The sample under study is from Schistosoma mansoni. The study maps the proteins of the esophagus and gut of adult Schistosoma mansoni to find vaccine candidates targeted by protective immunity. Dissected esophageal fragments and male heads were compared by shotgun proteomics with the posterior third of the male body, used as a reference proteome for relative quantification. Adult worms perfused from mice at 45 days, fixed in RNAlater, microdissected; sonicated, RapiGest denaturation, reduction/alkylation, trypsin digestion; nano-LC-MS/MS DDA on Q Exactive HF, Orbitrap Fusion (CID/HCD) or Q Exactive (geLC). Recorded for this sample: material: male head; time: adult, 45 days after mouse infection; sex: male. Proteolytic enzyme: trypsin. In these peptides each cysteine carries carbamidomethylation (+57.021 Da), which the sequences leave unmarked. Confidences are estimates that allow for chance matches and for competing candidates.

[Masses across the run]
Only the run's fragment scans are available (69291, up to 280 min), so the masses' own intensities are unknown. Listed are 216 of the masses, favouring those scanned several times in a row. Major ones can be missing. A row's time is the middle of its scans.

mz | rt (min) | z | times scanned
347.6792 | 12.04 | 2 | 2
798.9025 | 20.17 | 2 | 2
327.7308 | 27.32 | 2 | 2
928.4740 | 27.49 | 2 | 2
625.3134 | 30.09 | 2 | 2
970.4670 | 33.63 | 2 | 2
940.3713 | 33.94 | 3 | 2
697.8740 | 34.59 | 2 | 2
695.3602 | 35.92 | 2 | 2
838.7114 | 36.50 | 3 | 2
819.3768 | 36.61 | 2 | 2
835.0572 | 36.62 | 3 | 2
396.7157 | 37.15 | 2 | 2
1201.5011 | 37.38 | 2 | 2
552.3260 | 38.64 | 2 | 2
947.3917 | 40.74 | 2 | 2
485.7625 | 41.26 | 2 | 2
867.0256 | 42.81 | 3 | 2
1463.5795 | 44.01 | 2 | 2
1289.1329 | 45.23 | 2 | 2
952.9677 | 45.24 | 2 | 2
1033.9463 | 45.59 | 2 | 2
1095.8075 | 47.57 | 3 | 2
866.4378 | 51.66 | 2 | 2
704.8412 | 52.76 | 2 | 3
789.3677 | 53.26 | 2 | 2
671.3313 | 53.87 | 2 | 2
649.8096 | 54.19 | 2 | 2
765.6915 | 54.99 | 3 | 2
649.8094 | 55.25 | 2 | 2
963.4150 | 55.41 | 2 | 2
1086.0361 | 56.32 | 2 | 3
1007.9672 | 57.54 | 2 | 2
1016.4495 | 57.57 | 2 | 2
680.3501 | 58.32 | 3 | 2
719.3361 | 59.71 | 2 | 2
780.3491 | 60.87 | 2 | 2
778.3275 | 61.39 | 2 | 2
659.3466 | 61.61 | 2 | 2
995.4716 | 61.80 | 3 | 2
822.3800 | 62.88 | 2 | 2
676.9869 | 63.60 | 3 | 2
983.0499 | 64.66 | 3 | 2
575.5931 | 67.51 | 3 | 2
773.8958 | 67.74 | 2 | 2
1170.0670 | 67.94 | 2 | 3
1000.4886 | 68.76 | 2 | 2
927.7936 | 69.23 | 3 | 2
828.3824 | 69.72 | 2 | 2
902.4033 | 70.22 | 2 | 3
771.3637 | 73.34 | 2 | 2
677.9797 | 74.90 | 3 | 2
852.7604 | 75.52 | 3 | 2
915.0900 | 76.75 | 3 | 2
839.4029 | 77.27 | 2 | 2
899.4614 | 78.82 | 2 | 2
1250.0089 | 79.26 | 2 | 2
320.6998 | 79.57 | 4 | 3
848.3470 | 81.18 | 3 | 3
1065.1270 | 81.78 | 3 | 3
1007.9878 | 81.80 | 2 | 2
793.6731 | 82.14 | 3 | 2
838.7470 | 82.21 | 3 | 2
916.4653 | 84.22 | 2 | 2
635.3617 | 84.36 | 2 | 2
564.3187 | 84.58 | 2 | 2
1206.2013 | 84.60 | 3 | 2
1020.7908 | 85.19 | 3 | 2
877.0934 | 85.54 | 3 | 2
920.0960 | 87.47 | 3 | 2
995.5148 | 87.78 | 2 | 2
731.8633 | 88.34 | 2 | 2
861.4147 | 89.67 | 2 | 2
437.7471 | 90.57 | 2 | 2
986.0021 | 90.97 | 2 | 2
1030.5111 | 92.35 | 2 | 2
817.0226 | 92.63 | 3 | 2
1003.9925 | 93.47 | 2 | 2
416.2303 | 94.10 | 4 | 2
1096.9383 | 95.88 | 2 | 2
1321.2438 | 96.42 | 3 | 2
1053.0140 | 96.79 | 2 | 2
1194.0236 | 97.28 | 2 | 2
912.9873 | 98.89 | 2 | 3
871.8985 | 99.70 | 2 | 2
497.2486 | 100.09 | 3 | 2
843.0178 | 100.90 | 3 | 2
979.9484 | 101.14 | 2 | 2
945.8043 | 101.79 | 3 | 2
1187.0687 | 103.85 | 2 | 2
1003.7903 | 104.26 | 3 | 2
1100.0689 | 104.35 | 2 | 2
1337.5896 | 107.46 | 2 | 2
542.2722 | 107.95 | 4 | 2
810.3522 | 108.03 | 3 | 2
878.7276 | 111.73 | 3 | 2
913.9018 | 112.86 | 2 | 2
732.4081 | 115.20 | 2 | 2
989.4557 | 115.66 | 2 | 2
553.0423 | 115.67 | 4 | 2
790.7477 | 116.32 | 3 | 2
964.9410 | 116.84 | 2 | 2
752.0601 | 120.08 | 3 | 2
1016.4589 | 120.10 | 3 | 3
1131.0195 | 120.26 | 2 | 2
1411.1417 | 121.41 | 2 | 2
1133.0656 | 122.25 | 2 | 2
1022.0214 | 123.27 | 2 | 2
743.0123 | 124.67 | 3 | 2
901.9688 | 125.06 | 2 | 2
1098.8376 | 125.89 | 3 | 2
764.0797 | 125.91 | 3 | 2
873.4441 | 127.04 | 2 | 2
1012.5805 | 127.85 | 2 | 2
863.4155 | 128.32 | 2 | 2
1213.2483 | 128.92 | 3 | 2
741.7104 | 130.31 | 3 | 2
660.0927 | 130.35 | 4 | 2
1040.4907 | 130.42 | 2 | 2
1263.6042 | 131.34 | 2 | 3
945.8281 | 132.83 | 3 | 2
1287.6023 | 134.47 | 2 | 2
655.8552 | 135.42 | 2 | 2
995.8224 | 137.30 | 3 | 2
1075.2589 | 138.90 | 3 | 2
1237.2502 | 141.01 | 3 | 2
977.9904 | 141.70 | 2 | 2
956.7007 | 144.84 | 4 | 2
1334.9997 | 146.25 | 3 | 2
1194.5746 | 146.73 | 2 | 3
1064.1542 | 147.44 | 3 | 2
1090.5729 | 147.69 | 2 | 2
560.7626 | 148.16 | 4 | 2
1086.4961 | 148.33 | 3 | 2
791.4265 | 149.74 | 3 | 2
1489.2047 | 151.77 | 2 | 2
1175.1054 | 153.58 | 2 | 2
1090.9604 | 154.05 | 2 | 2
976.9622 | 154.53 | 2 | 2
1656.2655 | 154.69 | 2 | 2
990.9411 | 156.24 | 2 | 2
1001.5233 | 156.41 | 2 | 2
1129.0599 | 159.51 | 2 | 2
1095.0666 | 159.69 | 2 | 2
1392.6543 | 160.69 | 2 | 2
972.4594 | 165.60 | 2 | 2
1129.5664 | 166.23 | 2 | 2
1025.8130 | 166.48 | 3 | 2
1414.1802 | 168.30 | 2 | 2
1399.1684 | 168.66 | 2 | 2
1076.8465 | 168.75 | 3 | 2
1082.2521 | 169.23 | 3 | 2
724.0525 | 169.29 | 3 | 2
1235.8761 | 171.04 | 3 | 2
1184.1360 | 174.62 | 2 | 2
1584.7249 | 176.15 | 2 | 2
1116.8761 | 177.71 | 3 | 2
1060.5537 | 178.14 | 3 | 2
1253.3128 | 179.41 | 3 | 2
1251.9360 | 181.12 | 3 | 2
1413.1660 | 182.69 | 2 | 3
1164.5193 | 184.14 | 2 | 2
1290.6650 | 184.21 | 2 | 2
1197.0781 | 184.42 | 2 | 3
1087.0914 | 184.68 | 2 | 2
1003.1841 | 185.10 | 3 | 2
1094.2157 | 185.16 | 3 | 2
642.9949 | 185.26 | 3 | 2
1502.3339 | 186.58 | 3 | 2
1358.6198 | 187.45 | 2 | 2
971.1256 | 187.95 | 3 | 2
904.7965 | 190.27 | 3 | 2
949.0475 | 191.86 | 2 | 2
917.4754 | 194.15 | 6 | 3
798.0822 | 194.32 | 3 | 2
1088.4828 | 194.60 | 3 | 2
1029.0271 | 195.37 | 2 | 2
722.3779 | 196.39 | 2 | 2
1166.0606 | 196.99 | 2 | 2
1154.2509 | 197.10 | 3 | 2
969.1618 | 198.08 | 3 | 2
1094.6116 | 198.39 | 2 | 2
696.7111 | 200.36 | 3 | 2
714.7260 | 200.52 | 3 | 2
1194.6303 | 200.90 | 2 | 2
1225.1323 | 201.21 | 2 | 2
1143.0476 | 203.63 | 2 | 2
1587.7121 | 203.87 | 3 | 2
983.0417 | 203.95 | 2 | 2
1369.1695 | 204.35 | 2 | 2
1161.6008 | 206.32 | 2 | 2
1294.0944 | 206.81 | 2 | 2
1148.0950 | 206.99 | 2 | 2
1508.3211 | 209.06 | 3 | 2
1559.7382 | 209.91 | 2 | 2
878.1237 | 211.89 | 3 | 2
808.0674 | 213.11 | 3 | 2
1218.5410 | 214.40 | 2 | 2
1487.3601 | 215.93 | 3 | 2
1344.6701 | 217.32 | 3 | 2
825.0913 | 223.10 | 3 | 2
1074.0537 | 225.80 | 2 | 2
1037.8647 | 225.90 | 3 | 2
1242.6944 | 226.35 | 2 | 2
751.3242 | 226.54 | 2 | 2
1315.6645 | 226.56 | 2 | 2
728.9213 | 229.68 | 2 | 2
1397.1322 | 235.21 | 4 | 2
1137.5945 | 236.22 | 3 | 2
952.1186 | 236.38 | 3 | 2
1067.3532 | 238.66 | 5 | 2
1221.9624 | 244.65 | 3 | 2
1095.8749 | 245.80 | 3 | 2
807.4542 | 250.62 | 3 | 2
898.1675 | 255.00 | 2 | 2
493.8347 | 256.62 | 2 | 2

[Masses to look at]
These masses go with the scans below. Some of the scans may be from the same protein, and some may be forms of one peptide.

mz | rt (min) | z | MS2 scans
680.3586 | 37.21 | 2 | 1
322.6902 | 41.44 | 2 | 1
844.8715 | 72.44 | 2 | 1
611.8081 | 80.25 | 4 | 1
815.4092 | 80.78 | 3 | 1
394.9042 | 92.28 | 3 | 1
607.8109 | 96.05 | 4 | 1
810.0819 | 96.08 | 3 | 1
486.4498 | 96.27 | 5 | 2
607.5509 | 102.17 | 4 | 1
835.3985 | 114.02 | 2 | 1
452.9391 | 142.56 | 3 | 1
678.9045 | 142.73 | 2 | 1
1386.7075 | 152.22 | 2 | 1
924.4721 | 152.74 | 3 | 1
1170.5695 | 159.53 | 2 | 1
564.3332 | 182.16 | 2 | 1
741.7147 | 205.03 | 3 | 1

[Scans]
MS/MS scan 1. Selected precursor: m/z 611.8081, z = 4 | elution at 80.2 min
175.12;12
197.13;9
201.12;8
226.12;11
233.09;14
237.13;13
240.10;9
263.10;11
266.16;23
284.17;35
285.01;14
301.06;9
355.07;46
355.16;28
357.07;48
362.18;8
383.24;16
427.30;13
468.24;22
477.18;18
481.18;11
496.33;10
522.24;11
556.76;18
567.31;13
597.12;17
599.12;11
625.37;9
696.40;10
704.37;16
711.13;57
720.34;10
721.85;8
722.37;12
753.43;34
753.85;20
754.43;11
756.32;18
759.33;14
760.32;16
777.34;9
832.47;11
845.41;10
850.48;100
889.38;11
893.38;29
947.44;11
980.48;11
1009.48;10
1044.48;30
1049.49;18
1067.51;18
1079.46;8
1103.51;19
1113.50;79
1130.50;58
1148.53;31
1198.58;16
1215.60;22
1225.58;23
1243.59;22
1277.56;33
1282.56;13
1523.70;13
Candidate sequences:
  QIHNM[Oxidation]HIGNSLFDAPGAEIVHK (0.99)
From: Phosphoglycerate kinase (PGK, P41759)
Annotated peaks: 284.17 y2, 383.24 y3, 496.33 y4, 625.37 y5, 696.40 y6, 753.43 y7, 850.48 y8, 777.34 b6, 947.44 b8, 1148.53 b10, 1523.70 b13, 266.16 y2-H2O, 832.47 y8-H2O, 362.18 b3-NH3, 759.33 b6-H2O, 760.32 b6-NH3, 1044.48 b9-NH3, 522.24 b9-H2O²⁺, 1130.50 b10-H2O, 1243.59 b11-H2O, 753.85 b13-NH3²⁺, 226.12 internal APG, 355.16 internal PGAE, 468.24 internal PGAEI, 567.31 internal PGAEIV

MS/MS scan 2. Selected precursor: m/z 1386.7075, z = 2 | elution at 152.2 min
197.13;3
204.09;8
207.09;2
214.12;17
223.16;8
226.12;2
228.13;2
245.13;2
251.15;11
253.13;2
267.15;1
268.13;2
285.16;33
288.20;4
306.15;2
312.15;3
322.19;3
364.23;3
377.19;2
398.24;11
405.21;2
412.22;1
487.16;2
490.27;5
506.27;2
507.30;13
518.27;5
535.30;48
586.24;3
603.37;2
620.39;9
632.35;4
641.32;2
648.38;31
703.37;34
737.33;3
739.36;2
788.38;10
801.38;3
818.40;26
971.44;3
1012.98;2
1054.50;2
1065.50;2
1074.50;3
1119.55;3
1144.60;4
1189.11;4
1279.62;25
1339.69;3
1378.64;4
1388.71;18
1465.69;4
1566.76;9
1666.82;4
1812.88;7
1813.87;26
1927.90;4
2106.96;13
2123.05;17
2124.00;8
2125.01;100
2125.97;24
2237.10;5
Candidate sequences:
  NVAIHLPVDFVTADKFADDANTEIR selected as M+1 (0.99)
From: Phosphoglycerate kinase (PGK, P41759)
Annotated peaks: 288.20 y2, 703.37 y6, 818.40 y7, 1279.62 y11, 1465.69 y13, 1566.76 y14, 1812.88 y16, 1927.90 y17, 2124.00 y19, 2237.10 y20, 214.12 b2, 285.16 b3, 398.24 b4, 535.30 b5, 648.38 b6, 801.38 y7-NH3, 267.15 b3-H2O, 268.13 b3-NH3, 518.27 b5-NH3, 2123.05 b20-NH3, 507.30 a5, 620.39 a6, 197.13 internal PV, 223.16 internal IH-CO, 251.15 internal IH, 312.15 internal PVD, 322.19 internal AIH, 364.23 internal IHL, 2125.01 y19 13C

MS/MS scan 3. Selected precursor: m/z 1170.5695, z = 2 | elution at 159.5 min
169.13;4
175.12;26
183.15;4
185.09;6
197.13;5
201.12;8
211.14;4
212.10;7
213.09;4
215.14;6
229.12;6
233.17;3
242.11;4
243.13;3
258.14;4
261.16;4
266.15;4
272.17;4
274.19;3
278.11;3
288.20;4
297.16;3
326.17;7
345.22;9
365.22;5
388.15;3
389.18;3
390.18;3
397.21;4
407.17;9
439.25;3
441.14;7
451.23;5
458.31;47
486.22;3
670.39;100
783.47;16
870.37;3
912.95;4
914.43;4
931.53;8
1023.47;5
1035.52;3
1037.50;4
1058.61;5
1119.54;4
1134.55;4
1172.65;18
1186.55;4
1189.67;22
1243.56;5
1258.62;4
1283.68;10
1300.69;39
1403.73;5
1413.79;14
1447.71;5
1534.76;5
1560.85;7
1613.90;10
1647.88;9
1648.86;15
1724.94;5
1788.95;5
Candidate sequences:
  TN[Deamidated]GNTGM[Oxidation]SFIQNQFIPDLAVR (0.75)
  TNGN[Deamidated]TGM[Oxidation]SFIQNQFIPDLAVR (0.15)
From: Protein YIF1 (A0A3Q0KDC4)
Annotated peaks, assuming the first: 175.12 y1, 274.19 y2, 345.22 y3, 458.31 y4, 670.39 y6, 783.47 y7, 1058.61 y9, 1172.65 y10, 1300.69 y11, 1413.79 y12, 1560.85 y13, 1647.88 y14, 388.15 b4, 1283.68 y11-NH3, 183.15 internal IP-CO, 185.09 internal PD-CO, 201.12 internal DL-CO, 211.14 internal IP, 213.09 internal PD, 229.12 internal DL, 233.17 internal FI-CO, 261.16 internal FI, 326.17 internal IPD, 390.18 internal NQF, 397.21 internal PDLA

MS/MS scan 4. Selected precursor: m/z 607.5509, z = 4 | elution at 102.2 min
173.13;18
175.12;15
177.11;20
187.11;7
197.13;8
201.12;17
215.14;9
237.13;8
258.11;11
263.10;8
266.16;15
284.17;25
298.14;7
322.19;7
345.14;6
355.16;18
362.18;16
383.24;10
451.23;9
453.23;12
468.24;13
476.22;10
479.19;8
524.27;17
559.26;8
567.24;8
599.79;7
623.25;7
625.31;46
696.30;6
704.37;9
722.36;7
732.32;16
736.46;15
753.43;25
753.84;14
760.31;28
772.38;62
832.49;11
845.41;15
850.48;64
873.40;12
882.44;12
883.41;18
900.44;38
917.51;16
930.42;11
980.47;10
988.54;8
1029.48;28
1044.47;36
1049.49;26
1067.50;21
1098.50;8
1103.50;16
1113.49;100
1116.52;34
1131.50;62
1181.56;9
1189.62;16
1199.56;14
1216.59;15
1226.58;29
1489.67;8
Compared with scan 1, the neutral mass is about 17.03 Da lighter. The peaks in common include scan 1's y2, y3, y7 and y8. Moved by the same mass: that scan's b6 to 760.31, b8 to 930.42, b10 to 1131.50.
Candidate sequences:
  [Gln->pyro-Glu]-QIHNM[Oxidation]HIGNSLFDAPGAEIVHK (0.99)
From: Phosphoglycerate kinase (PGK, P41759)
Annotated peaks: 284.17 y2, 383.24 y3, 753.43 y7, 850.48 y8, 362.18 b3, 476.22 b4, 623.25 b5, 760.31 b6, 873.40 b7, 930.42 b8, 1044.47 b9, 1131.50 b10, 753.84 b13²⁺, 266.16 y2-H2O, 559.26 b5-CH4SO, 980.47 b9-CH4SO, 1067.50 b10-CH4SO, 1113.49 b10-H2O, 1226.58 b11-H2O, 1489.67 b13-NH3, 197.13 a2, 732.32 a6, 845.41 a7, 1103.50 a10, 258.11 internal GAE, 355.16 internal PGAE, 468.24 internal PGAEI

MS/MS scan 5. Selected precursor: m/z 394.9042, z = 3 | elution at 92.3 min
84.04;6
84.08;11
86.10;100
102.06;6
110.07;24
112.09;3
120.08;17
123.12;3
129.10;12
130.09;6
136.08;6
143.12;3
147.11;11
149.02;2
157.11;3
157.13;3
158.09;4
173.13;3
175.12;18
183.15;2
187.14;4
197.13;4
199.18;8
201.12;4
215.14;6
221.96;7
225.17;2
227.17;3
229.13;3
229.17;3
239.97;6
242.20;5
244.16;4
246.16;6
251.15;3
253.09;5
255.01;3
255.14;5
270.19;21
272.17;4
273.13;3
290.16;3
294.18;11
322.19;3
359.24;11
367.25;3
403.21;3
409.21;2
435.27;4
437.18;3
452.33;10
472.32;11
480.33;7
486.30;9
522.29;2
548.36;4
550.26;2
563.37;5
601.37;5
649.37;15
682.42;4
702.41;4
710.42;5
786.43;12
Candidate sequences:
  ILGLHYTIPR (0.99)
From: non-specific serine/threonine protein kinase (A0A3Q0KCJ4)
Annotated peaks: 175.12 y1, 272.17 y2, 486.30 y4, 649.37 y5, 786.43 y6, 227.17 b2, 157.11 y1-H2O, 158.09 y1-NH3, 255.14 y2-NH3, 199.18 a2, 187.14 internal TI-CO, 197.13 internal TI-H2O, 215.14 internal TI, 251.15 internal LH, 86.10 imm L/I, 110.07 imm H, 112.09 imm R-NH3, 136.08 imm Y
Probable second peptide in the scan: RIPITELLAR (3+, m/z 394.58): 246.16 y2, 270.19 b2, 359.24 y3, 367.25 b3, 472.32 y4, 480.33 b4, 601.37 y5, 702.41 y6, 710.42 b6

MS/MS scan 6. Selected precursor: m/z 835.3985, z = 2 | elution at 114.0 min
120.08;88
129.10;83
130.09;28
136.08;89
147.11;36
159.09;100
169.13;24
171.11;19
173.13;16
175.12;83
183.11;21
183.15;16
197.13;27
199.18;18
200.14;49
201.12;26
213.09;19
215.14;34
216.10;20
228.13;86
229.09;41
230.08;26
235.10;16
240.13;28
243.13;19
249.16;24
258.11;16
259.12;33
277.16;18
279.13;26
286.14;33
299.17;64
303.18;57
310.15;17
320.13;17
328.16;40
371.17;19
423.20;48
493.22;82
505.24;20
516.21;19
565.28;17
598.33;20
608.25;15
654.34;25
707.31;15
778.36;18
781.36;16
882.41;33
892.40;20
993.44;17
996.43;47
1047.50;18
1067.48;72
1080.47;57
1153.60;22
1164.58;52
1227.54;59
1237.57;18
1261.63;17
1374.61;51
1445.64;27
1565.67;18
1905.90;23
Candidate sequences:
  VADFGLANTFESDQR (0.99)
From: non-specific serine/threonine protein kinase (A0A3Q0KCJ4)
Annotated peaks: 175.12 y1, 303.18 y2, 505.24 y4, 781.36 y6, 882.41 y7, 996.43 y8, 1067.48 y9, 1237.57 y11, 171.11 b2, 286.14 b3, 299.17 internal LAN, 320.13 internal DFG, 120.08 imm F

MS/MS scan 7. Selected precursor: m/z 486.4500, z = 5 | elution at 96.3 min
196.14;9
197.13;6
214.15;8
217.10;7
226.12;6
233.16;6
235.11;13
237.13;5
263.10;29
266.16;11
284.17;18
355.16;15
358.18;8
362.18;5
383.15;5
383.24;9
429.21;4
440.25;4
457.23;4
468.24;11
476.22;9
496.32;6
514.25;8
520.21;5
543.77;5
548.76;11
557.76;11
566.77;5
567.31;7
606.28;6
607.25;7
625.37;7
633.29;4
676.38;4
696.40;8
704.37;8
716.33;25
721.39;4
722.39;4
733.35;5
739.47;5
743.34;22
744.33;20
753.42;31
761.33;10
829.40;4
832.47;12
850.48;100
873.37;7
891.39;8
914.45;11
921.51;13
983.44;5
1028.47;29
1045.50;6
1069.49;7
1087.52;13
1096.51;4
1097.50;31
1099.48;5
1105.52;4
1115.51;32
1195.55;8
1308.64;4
Compared with scan 1, the neutral mass is about 15.99 Da lighter. The peaks in common include scan 1's y2, y3, y4, y5, y6, y7 and y8.
Candidate sequences:
  QIHNMHIGNSLFDAPGAEIVHK (0.90)
From: Phosphoglycerate kinase (PGK, P41759)
Annotated peaks: 284.17 y2, 383.24 y3, 496.32 y4, 625.37 y5, 696.40 y6, 753.42 y7, 850.48 y8, 921.51 y9, 1045.50 b9, 566.77 b10²⁺, 266.16 y2-H2O, 832.47 y8-H2O, 362.18 b3-NH3, 476.22 b4-NH3, 606.28 b5-H2O, 743.34 b6-H2O, 744.33 b6-NH3, 429.21 b7-NH3²⁺, 457.23 b8-H2O²⁺, 1028.47 b9-NH3, 514.25 b9-H2O²⁺, 1115.51 b10-NH3, 557.76 b10-H2O²⁺, 829.40 b15-H2O²⁺, 214.15 a2, 226.12 internal APG, 235.11 internal FD-CO, 237.13 internal VH, 263.10 internal FD, 355.16 internal PGAE, 383.15 internal HNM, 468.24 internal PGAEI, 520.21 internal HNMH

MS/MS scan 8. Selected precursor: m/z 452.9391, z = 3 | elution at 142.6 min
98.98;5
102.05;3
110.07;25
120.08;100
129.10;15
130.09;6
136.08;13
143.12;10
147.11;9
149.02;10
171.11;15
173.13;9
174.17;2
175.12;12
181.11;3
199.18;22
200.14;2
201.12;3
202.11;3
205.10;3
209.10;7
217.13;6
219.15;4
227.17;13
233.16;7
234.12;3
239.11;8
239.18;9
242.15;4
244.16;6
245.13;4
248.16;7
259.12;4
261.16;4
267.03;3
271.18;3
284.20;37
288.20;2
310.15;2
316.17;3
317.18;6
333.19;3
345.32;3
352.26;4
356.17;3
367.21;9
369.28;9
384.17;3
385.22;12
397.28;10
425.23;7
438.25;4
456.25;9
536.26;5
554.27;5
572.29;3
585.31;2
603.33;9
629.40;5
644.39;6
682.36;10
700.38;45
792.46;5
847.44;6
Candidate sequences:
  IGLILFPFAHTK (0.99)
From: Protein YIF1 (A0A3Q0KDC4)
Annotated peaks: 147.11 y1, 248.16 y2, 385.22 y3, 456.25 y4, 603.33 y5, 700.38 y6, 847.44 y7, 171.11 b2, 284.20 b3, 397.28 b4, 129.10 y1-H2O, 130.09 y1-NH3, 367.21 y3-H2O, 438.25 y4-H2O, 585.31 y5-H2O, 682.36 y6-H2O, 143.12 a2, 369.28 a4, 181.11 internal AH-CO, 199.18 internal LI-CO, 209.10 internal AH, 217.13 internal FP-CO, 227.17 internal LI, 233.16 internal LF-CO, 239.11 internal HT, 245.13 internal FP, 261.16 internal LF, 310.15 internal AHT, 316.17 internal PFA, 356.17 internal FAH, 554.27 internal PFAHT, 110.07 imm H, 120.08 imm F

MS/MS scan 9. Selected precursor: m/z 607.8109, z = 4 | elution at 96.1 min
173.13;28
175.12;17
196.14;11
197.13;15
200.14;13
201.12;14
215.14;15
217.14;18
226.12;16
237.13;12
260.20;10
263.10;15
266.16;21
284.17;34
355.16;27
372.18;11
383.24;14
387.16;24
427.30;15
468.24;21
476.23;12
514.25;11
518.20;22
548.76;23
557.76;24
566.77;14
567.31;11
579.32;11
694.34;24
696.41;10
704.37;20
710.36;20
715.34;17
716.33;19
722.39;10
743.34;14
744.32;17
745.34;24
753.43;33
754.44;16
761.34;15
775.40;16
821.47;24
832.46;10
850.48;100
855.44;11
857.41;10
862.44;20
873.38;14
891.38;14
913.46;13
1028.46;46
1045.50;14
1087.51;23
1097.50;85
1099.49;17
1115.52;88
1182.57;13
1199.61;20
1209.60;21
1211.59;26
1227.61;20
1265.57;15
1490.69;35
Same neutral mass as scan 7, at another charge and at about the same time. Recurring here: that scan's b9, b10²⁺, y2, y3, y6, y7 and y8.
Candidate sequences:
  QIHNMHIGNSLFDAPGAEIVHK (0.90)
From: Phosphoglycerate kinase (PGK, P41759)
Annotated peaks: 284.17 y2, 383.24 y3, 696.41 y6, 753.43 y7, 850.48 y8, 761.34 b6, 1045.50 b9, 566.77 b10²⁺, 266.16 y2-H2O, 832.46 y8-H2O, 476.23 b4-NH3, 743.34 b6-H2O, 744.32 b6-NH3, 857.41 b7-NH3, 514.25 b9-H2O²⁺, 557.76 b10-H2O²⁺, 1227.61 b11-H2O, 1490.69 b13-NH3, 173.13 internal SL-CO, 201.12 internal SL, 226.12 internal APG, 237.13 internal VH, 263.10 internal FD, 355.16 internal PGAE, 468.24 internal PGAEI

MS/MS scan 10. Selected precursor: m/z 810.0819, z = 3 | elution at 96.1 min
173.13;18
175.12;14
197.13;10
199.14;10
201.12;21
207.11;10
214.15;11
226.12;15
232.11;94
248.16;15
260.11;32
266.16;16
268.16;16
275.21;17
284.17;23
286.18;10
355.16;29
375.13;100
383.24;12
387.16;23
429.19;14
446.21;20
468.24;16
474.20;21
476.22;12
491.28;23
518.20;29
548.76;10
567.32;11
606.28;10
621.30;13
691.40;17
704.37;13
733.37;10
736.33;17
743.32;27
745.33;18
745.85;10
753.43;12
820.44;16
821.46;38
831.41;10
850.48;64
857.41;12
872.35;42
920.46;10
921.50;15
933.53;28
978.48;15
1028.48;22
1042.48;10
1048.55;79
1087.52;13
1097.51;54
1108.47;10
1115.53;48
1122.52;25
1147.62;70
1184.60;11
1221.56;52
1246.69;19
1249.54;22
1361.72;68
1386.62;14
The same neutral mass as scan 9, at another charge and at about the same time. The peaks in common include that scan's y2, y3, y7 and y8.
Candidate sequences:
  QIHNMHIGNSLFDAPGAEIVHK (0.60)
From: Phosphoglycerate kinase (PGK, P41759), if the peptide is right
Annotated peaks: 284.17 y2, 383.24 y3, 753.43 y7, 850.48 y8, 921.50 y9, 266.16 y2-H2O, 476.22 b4-NH3, 606.28 b5-H2O, 857.41 b7-NH3, 1028.48 b9-NH3, 745.85 b13-NH3²⁺, 214.15 a2

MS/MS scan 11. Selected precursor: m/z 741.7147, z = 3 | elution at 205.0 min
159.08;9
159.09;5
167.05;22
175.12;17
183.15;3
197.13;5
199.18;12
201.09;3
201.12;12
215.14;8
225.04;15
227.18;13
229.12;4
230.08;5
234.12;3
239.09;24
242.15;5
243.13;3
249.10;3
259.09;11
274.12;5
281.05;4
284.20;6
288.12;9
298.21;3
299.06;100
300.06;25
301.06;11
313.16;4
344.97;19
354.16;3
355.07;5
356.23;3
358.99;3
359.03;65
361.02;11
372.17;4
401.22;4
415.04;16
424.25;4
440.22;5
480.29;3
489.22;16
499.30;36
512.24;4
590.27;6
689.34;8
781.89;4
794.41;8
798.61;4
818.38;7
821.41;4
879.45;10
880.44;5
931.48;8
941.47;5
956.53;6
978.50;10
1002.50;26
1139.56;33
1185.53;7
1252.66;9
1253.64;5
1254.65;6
Candidate sequences:
  SAEELLQSIIHALEVTPGCR (0.90)
From: non-specific serine/threonine protein kinase (A0A3Q0KCJ4)
Annotated peaks: 175.12 y1, 489.22 y4, 590.27 y5, 689.34 y6, 818.38 y7, 931.48 y8, 1002.50 y9, 1139.56 y10, 1252.66 y11, 159.08 b2, 288.12 b3, 512.24 b5-H2O, 354.16 internal EEL-H2O, 372.17 internal EEL

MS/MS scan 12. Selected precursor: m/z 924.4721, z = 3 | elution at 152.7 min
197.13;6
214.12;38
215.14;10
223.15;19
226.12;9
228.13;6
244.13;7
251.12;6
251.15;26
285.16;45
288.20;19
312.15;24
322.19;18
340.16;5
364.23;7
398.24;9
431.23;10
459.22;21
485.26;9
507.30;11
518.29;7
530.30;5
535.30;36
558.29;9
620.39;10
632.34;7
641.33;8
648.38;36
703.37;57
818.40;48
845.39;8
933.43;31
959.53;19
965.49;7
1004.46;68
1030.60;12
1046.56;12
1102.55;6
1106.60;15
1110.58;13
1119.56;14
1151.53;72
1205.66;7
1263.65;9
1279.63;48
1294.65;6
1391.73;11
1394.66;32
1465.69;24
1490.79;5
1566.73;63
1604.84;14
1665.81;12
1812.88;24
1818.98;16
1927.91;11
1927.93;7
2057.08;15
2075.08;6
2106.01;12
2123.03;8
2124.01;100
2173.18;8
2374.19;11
Candidate sequences:
  NVAIHLPVDFVTADKFADDANTEIR (0.99)
From: Phosphoglycerate kinase (PGK, P41759)
Annotated peaks: 288.20 y2, 518.29 y4, 632.34 y5, 703.37 y6, 818.40 y7, 933.43 y8, 1004.46 y9, 1151.53 y10, 1279.63 y11, 1394.66 y12, 1465.69 y13, 1566.73 y14, 1665.81 y15, 1812.88 y16, 1927.91 y17, 2124.01 y19, 2374.19 y21, 214.12 b2, 285.16 b3, 398.24 b4, 535.30 b5, 648.38 b6, 959.53 b9, 1106.60 b10, 1205.66 b11, 2106.01 y19-H2O, 2123.03 b20-NH3, 507.30 a5, 620.39 a6, 197.13 internal PV, 223.15 internal IH-CO, 244.13 internal DK, 251.15 internal IH, 312.15 internal PVD, 322.19 internal AIH, 364.23 internal IHL, 459.22 internal PVDF, 558.29 internal PVDFV

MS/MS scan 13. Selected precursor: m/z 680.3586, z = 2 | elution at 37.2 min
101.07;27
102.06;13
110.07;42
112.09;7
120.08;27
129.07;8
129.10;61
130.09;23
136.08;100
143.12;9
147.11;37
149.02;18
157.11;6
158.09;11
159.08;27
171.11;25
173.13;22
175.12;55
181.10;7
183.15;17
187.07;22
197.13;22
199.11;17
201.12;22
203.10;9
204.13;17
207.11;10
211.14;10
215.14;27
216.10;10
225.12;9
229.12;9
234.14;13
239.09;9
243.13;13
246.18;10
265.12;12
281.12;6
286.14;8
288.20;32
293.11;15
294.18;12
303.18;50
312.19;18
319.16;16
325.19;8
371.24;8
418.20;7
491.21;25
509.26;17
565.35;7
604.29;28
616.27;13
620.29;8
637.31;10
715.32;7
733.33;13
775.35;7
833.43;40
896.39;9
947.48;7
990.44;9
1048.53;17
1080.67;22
Candidate sequences:
  TPLTNPVQSSTSK (0.99)
From: Alpha-1,3-mannosyl-glycoprotein 2-beta-N-acetylglucosaminyltransferase (A0A3Q0KDL6)
Annotated peaks: 147.11 y1, 234.14 y2, 509.26 y5, 637.31 y6, 319.16 y6²⁺, 833.43 y8, 947.48 y9, 1048.53 y10, 199.11 b2, 312.19 b3, 129.10 y1-H2O, 130.09 y1-NH3, 620.29 y6-NH3, 181.10 b2-H2O, 294.18 b3-H2O, 171.11 a2, 325.19 internal PVQ, 101.07 imm Q

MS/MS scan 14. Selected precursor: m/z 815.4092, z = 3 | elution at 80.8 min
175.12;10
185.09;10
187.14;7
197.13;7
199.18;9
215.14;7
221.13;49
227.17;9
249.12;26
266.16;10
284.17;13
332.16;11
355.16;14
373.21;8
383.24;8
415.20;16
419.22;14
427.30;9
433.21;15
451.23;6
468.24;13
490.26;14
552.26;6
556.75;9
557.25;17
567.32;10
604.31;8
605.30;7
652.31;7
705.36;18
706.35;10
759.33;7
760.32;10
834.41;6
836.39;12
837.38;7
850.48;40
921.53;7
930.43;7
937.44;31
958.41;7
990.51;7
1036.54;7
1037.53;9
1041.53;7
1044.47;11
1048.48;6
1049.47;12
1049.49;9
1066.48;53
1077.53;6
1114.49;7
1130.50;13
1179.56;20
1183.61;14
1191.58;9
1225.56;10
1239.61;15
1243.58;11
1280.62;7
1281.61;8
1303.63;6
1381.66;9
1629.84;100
Same neutral mass as scan 1, at another charge. Recurring here: that scan's y2, y3 and y8.
Candidate sequences:
  QIHNM[Oxidation]HIGNSLFDAPGAEIVHK (0.90)
From: Phosphoglycerate kinase (PGK, P41759)
Annotated peaks: 284.17 y2, 383.24 y3, 850.48 y8, 1036.54 y10, 1183.61 y11, 266.16 y2-H2O, 759.33 b6-H2O, 760.32 b6-NH3, 930.43 b8-NH3, 1044.47 b9-NH3
Probable second peptide in the scan: TFTTIETMTNANSAK (2+, m/z 815.39): 249.12 b2, 419.22 y4, 490.26 y5, 604.31 y6, 705.36 y7, 836.39 y8, 937.44 y9, 1066.48 y10, 1280.62 y12, 1381.66 y13

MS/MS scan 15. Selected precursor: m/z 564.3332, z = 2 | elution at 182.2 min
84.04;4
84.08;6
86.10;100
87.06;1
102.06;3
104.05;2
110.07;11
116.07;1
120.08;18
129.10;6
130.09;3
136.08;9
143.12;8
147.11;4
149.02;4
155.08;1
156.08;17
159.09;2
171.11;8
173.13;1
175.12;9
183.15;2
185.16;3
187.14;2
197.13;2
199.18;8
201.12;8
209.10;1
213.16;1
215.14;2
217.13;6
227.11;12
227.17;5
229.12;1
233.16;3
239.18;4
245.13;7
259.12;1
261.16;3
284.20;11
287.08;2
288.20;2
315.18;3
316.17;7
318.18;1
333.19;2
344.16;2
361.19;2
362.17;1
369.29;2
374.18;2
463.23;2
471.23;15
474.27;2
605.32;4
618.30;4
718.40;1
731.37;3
Relative to scan 8, the neutral mass is about 229.14 Da lighter. Shared peaks include that scan's b2 and b3. Shifted by that mass: scan 8's y3 to 156.08 (y1 here), y4 to 227.11 (y2 here), y5 to 374.18 (y3 here), y6 to 471.23 (y4 here), y7 to 618.30 (y5 here).
Candidate sequences:
  IGLILFPFAH (0.99)
From: Protein YIF1 (A0A3Q0KDC4)
Annotated peaks: 156.08 y1, 227.11 y2, 374.18 y3, 471.23 y4, 618.30 y5, 171.11 b2, 284.20 b3, 209.10 y2-H2O, 143.12 a2, 199.18 internal LI-CO, 217.13 internal FP-CO, 227.17 internal LI, 233.16 internal LF-CO, 245.13 internal FP, 261.16 internal LF, 316.17 internal PFA, 463.23 internal FPFA, 86.10 imm L/I, 110.07 imm H, 120.08 imm F

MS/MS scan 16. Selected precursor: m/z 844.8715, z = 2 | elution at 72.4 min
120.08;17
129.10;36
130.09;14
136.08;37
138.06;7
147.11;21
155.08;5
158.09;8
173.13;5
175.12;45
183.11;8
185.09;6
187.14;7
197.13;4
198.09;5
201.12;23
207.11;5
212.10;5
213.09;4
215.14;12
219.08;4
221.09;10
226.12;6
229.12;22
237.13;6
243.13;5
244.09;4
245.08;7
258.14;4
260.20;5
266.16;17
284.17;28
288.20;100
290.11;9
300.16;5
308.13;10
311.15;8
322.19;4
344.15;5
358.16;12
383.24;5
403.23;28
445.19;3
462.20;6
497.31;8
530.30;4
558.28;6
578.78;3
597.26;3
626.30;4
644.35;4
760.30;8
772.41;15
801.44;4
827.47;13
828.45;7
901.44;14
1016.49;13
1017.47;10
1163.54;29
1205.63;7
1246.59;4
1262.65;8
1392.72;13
Candidate sequences:
  YGSAM[Oxidation]FDEGANFVHK (0.99)
From: Protein YIF1 (A0A3Q0KDC4)
Annotated peaks: 147.11 y1, 284.17 y2, 383.24 y3, 530.30 y4, 644.35 y5, 772.41 y7, 901.44 y8, 1016.49 y9, 1163.54 y10, 221.09 b2, 308.13 b3, 129.10 y1-H2O, 130.09 y1-NH3, 266.16 y2-H2O, 1246.59 y11-CH4SO, 290.11 b3-H2O, 462.20 b5-CH4SO, 120.08 imm F, 136.08 imm Y

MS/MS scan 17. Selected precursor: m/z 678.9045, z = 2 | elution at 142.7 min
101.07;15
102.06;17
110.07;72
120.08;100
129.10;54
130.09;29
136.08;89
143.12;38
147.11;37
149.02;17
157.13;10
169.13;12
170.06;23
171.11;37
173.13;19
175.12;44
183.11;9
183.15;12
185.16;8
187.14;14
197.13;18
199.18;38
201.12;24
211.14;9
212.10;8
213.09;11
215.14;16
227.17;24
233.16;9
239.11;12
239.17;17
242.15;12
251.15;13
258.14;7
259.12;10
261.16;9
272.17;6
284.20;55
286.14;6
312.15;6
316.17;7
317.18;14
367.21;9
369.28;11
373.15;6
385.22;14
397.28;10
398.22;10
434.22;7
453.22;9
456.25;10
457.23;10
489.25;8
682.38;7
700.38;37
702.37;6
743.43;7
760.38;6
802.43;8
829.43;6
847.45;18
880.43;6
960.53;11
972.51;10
Same neutral mass as scan 8, at another charge and at about the same time. The peaks in common include that scan's b2, b3, b4, y1, y3, y4, y6 and y7.
Candidate sequences:
  IGLILFPFAHTK (0.99)
From: Protein YIF1 (A0A3Q0KDC4)
Annotated peaks: 147.11 y1, 385.22 y3, 456.25 y4, 700.38 y6, 847.45 y7, 960.53 y8, 171.11 b2, 284.20 b3, 397.28 b4, 129.10 y1-H2O, 130.09 y1-NH3, 367.21 y3-H2O, 829.43 y7-H2O, 143.12 a2, 369.28 a4, 199.18 internal LI-CO, 227.17 internal LI, 233.16 internal LF-CO, 239.11 internal HT, 261.16 internal LF, 316.17 internal PFA, 453.22 internal PFAH, 110.07 imm H, 120.08 imm F

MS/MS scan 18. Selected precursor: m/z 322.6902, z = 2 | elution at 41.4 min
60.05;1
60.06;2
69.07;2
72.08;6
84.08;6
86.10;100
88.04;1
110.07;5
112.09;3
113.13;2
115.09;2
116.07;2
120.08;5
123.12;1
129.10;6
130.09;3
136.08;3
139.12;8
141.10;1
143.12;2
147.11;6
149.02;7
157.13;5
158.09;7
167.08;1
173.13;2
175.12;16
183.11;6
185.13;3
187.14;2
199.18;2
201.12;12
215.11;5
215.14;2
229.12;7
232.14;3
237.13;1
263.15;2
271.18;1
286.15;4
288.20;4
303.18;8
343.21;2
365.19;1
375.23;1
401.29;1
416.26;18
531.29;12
Candidate sequences: no peptide assigned

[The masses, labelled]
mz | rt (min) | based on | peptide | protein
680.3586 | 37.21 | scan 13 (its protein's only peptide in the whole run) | TPLTNPVQSSTSK | Alpha-1,3-mannosyl-glycoprotein 2-beta-N-acetylglucosaminyltransferase (A0A3Q0KDL6) (rests on one peptide)
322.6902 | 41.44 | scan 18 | unassigned | -
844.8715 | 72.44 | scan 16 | YGSAM[Oxidation]FDEGANFVHK | Protein YIF1 (A0A3Q0KDC4)
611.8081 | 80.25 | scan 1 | QIHNM[Oxidation]HIGNSLFDAPGAEIVHK | PGK
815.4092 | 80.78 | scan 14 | QIHNM[Oxidation]HIGNSLFDAPGAEIVHK | PGK
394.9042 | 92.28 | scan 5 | ILGLHYTIPR | non-specific serine/threonine protein kinase (A0A3Q0KCJ4)
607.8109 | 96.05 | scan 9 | QIHNMHIGNSLFDAPGAEIVHK | PGK
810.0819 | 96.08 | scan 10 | QIHNMHIGNSLFDAPGAEIVHK (uncertain) | PGK, if the peptide is right
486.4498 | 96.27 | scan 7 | QIHNMHIGNSLFDAPGAEIVHK | PGK
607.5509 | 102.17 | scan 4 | [Gln->pyro-Glu]-QIHNM[Oxidation]HIGNSLFDAPGAEIVHK | PGK
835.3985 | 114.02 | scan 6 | VADFGLANTFESDQR | non-specific serine/threonine protein kinase (A0A3Q0KCJ4)
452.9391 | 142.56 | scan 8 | IGLILFPFAHTK | Protein YIF1 (A0A3Q0KDC4)
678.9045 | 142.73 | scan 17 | IGLILFPFAHTK | Protein YIF1 (A0A3Q0KDC4)
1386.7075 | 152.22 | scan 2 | NVAIHLPVDFVTADKFADDANTEIR selected as M+1 | PGK
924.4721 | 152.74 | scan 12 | NVAIHLPVDFVTADKFADDANTEIR | PGK
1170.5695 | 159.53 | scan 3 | TN[Deamidated]GNTGM[Oxidation]SFIQNQFIPDLAVR (uncertain) | Protein YIF1 (A0A3Q0KDC4)
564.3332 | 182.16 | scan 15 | IGLILFPFAH | Protein YIF1 (A0A3Q0KDC4)
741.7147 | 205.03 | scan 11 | SAEELLQSIIHALEVTPGCR | non-specific serine/threonine protein kinase (A0A3Q0KCJ4)

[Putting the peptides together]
- Scans 1, 2, 4, 7, 9, 12 and 14: 2 peptides of Phosphoglycerate kinase (PGK, P41759). These scans cover residues 245-266 and 275-299 of its 416 residues. Scan 10 may belong here too.
- Scans 3, 8, 15, 16 and 17: 4 peptides of Protein YIF1 (A0A3Q0KDC4). These scans cover residues 36-71 and 97-108 of its 283 residues.
- Scans 5, 6 and 11: 3 peptides of non-specific serine/threonine protein kinase (A0A3Q0KCJ4). These scans cover residues 225-239, 296-305 and 906-925 of its 1024 residues.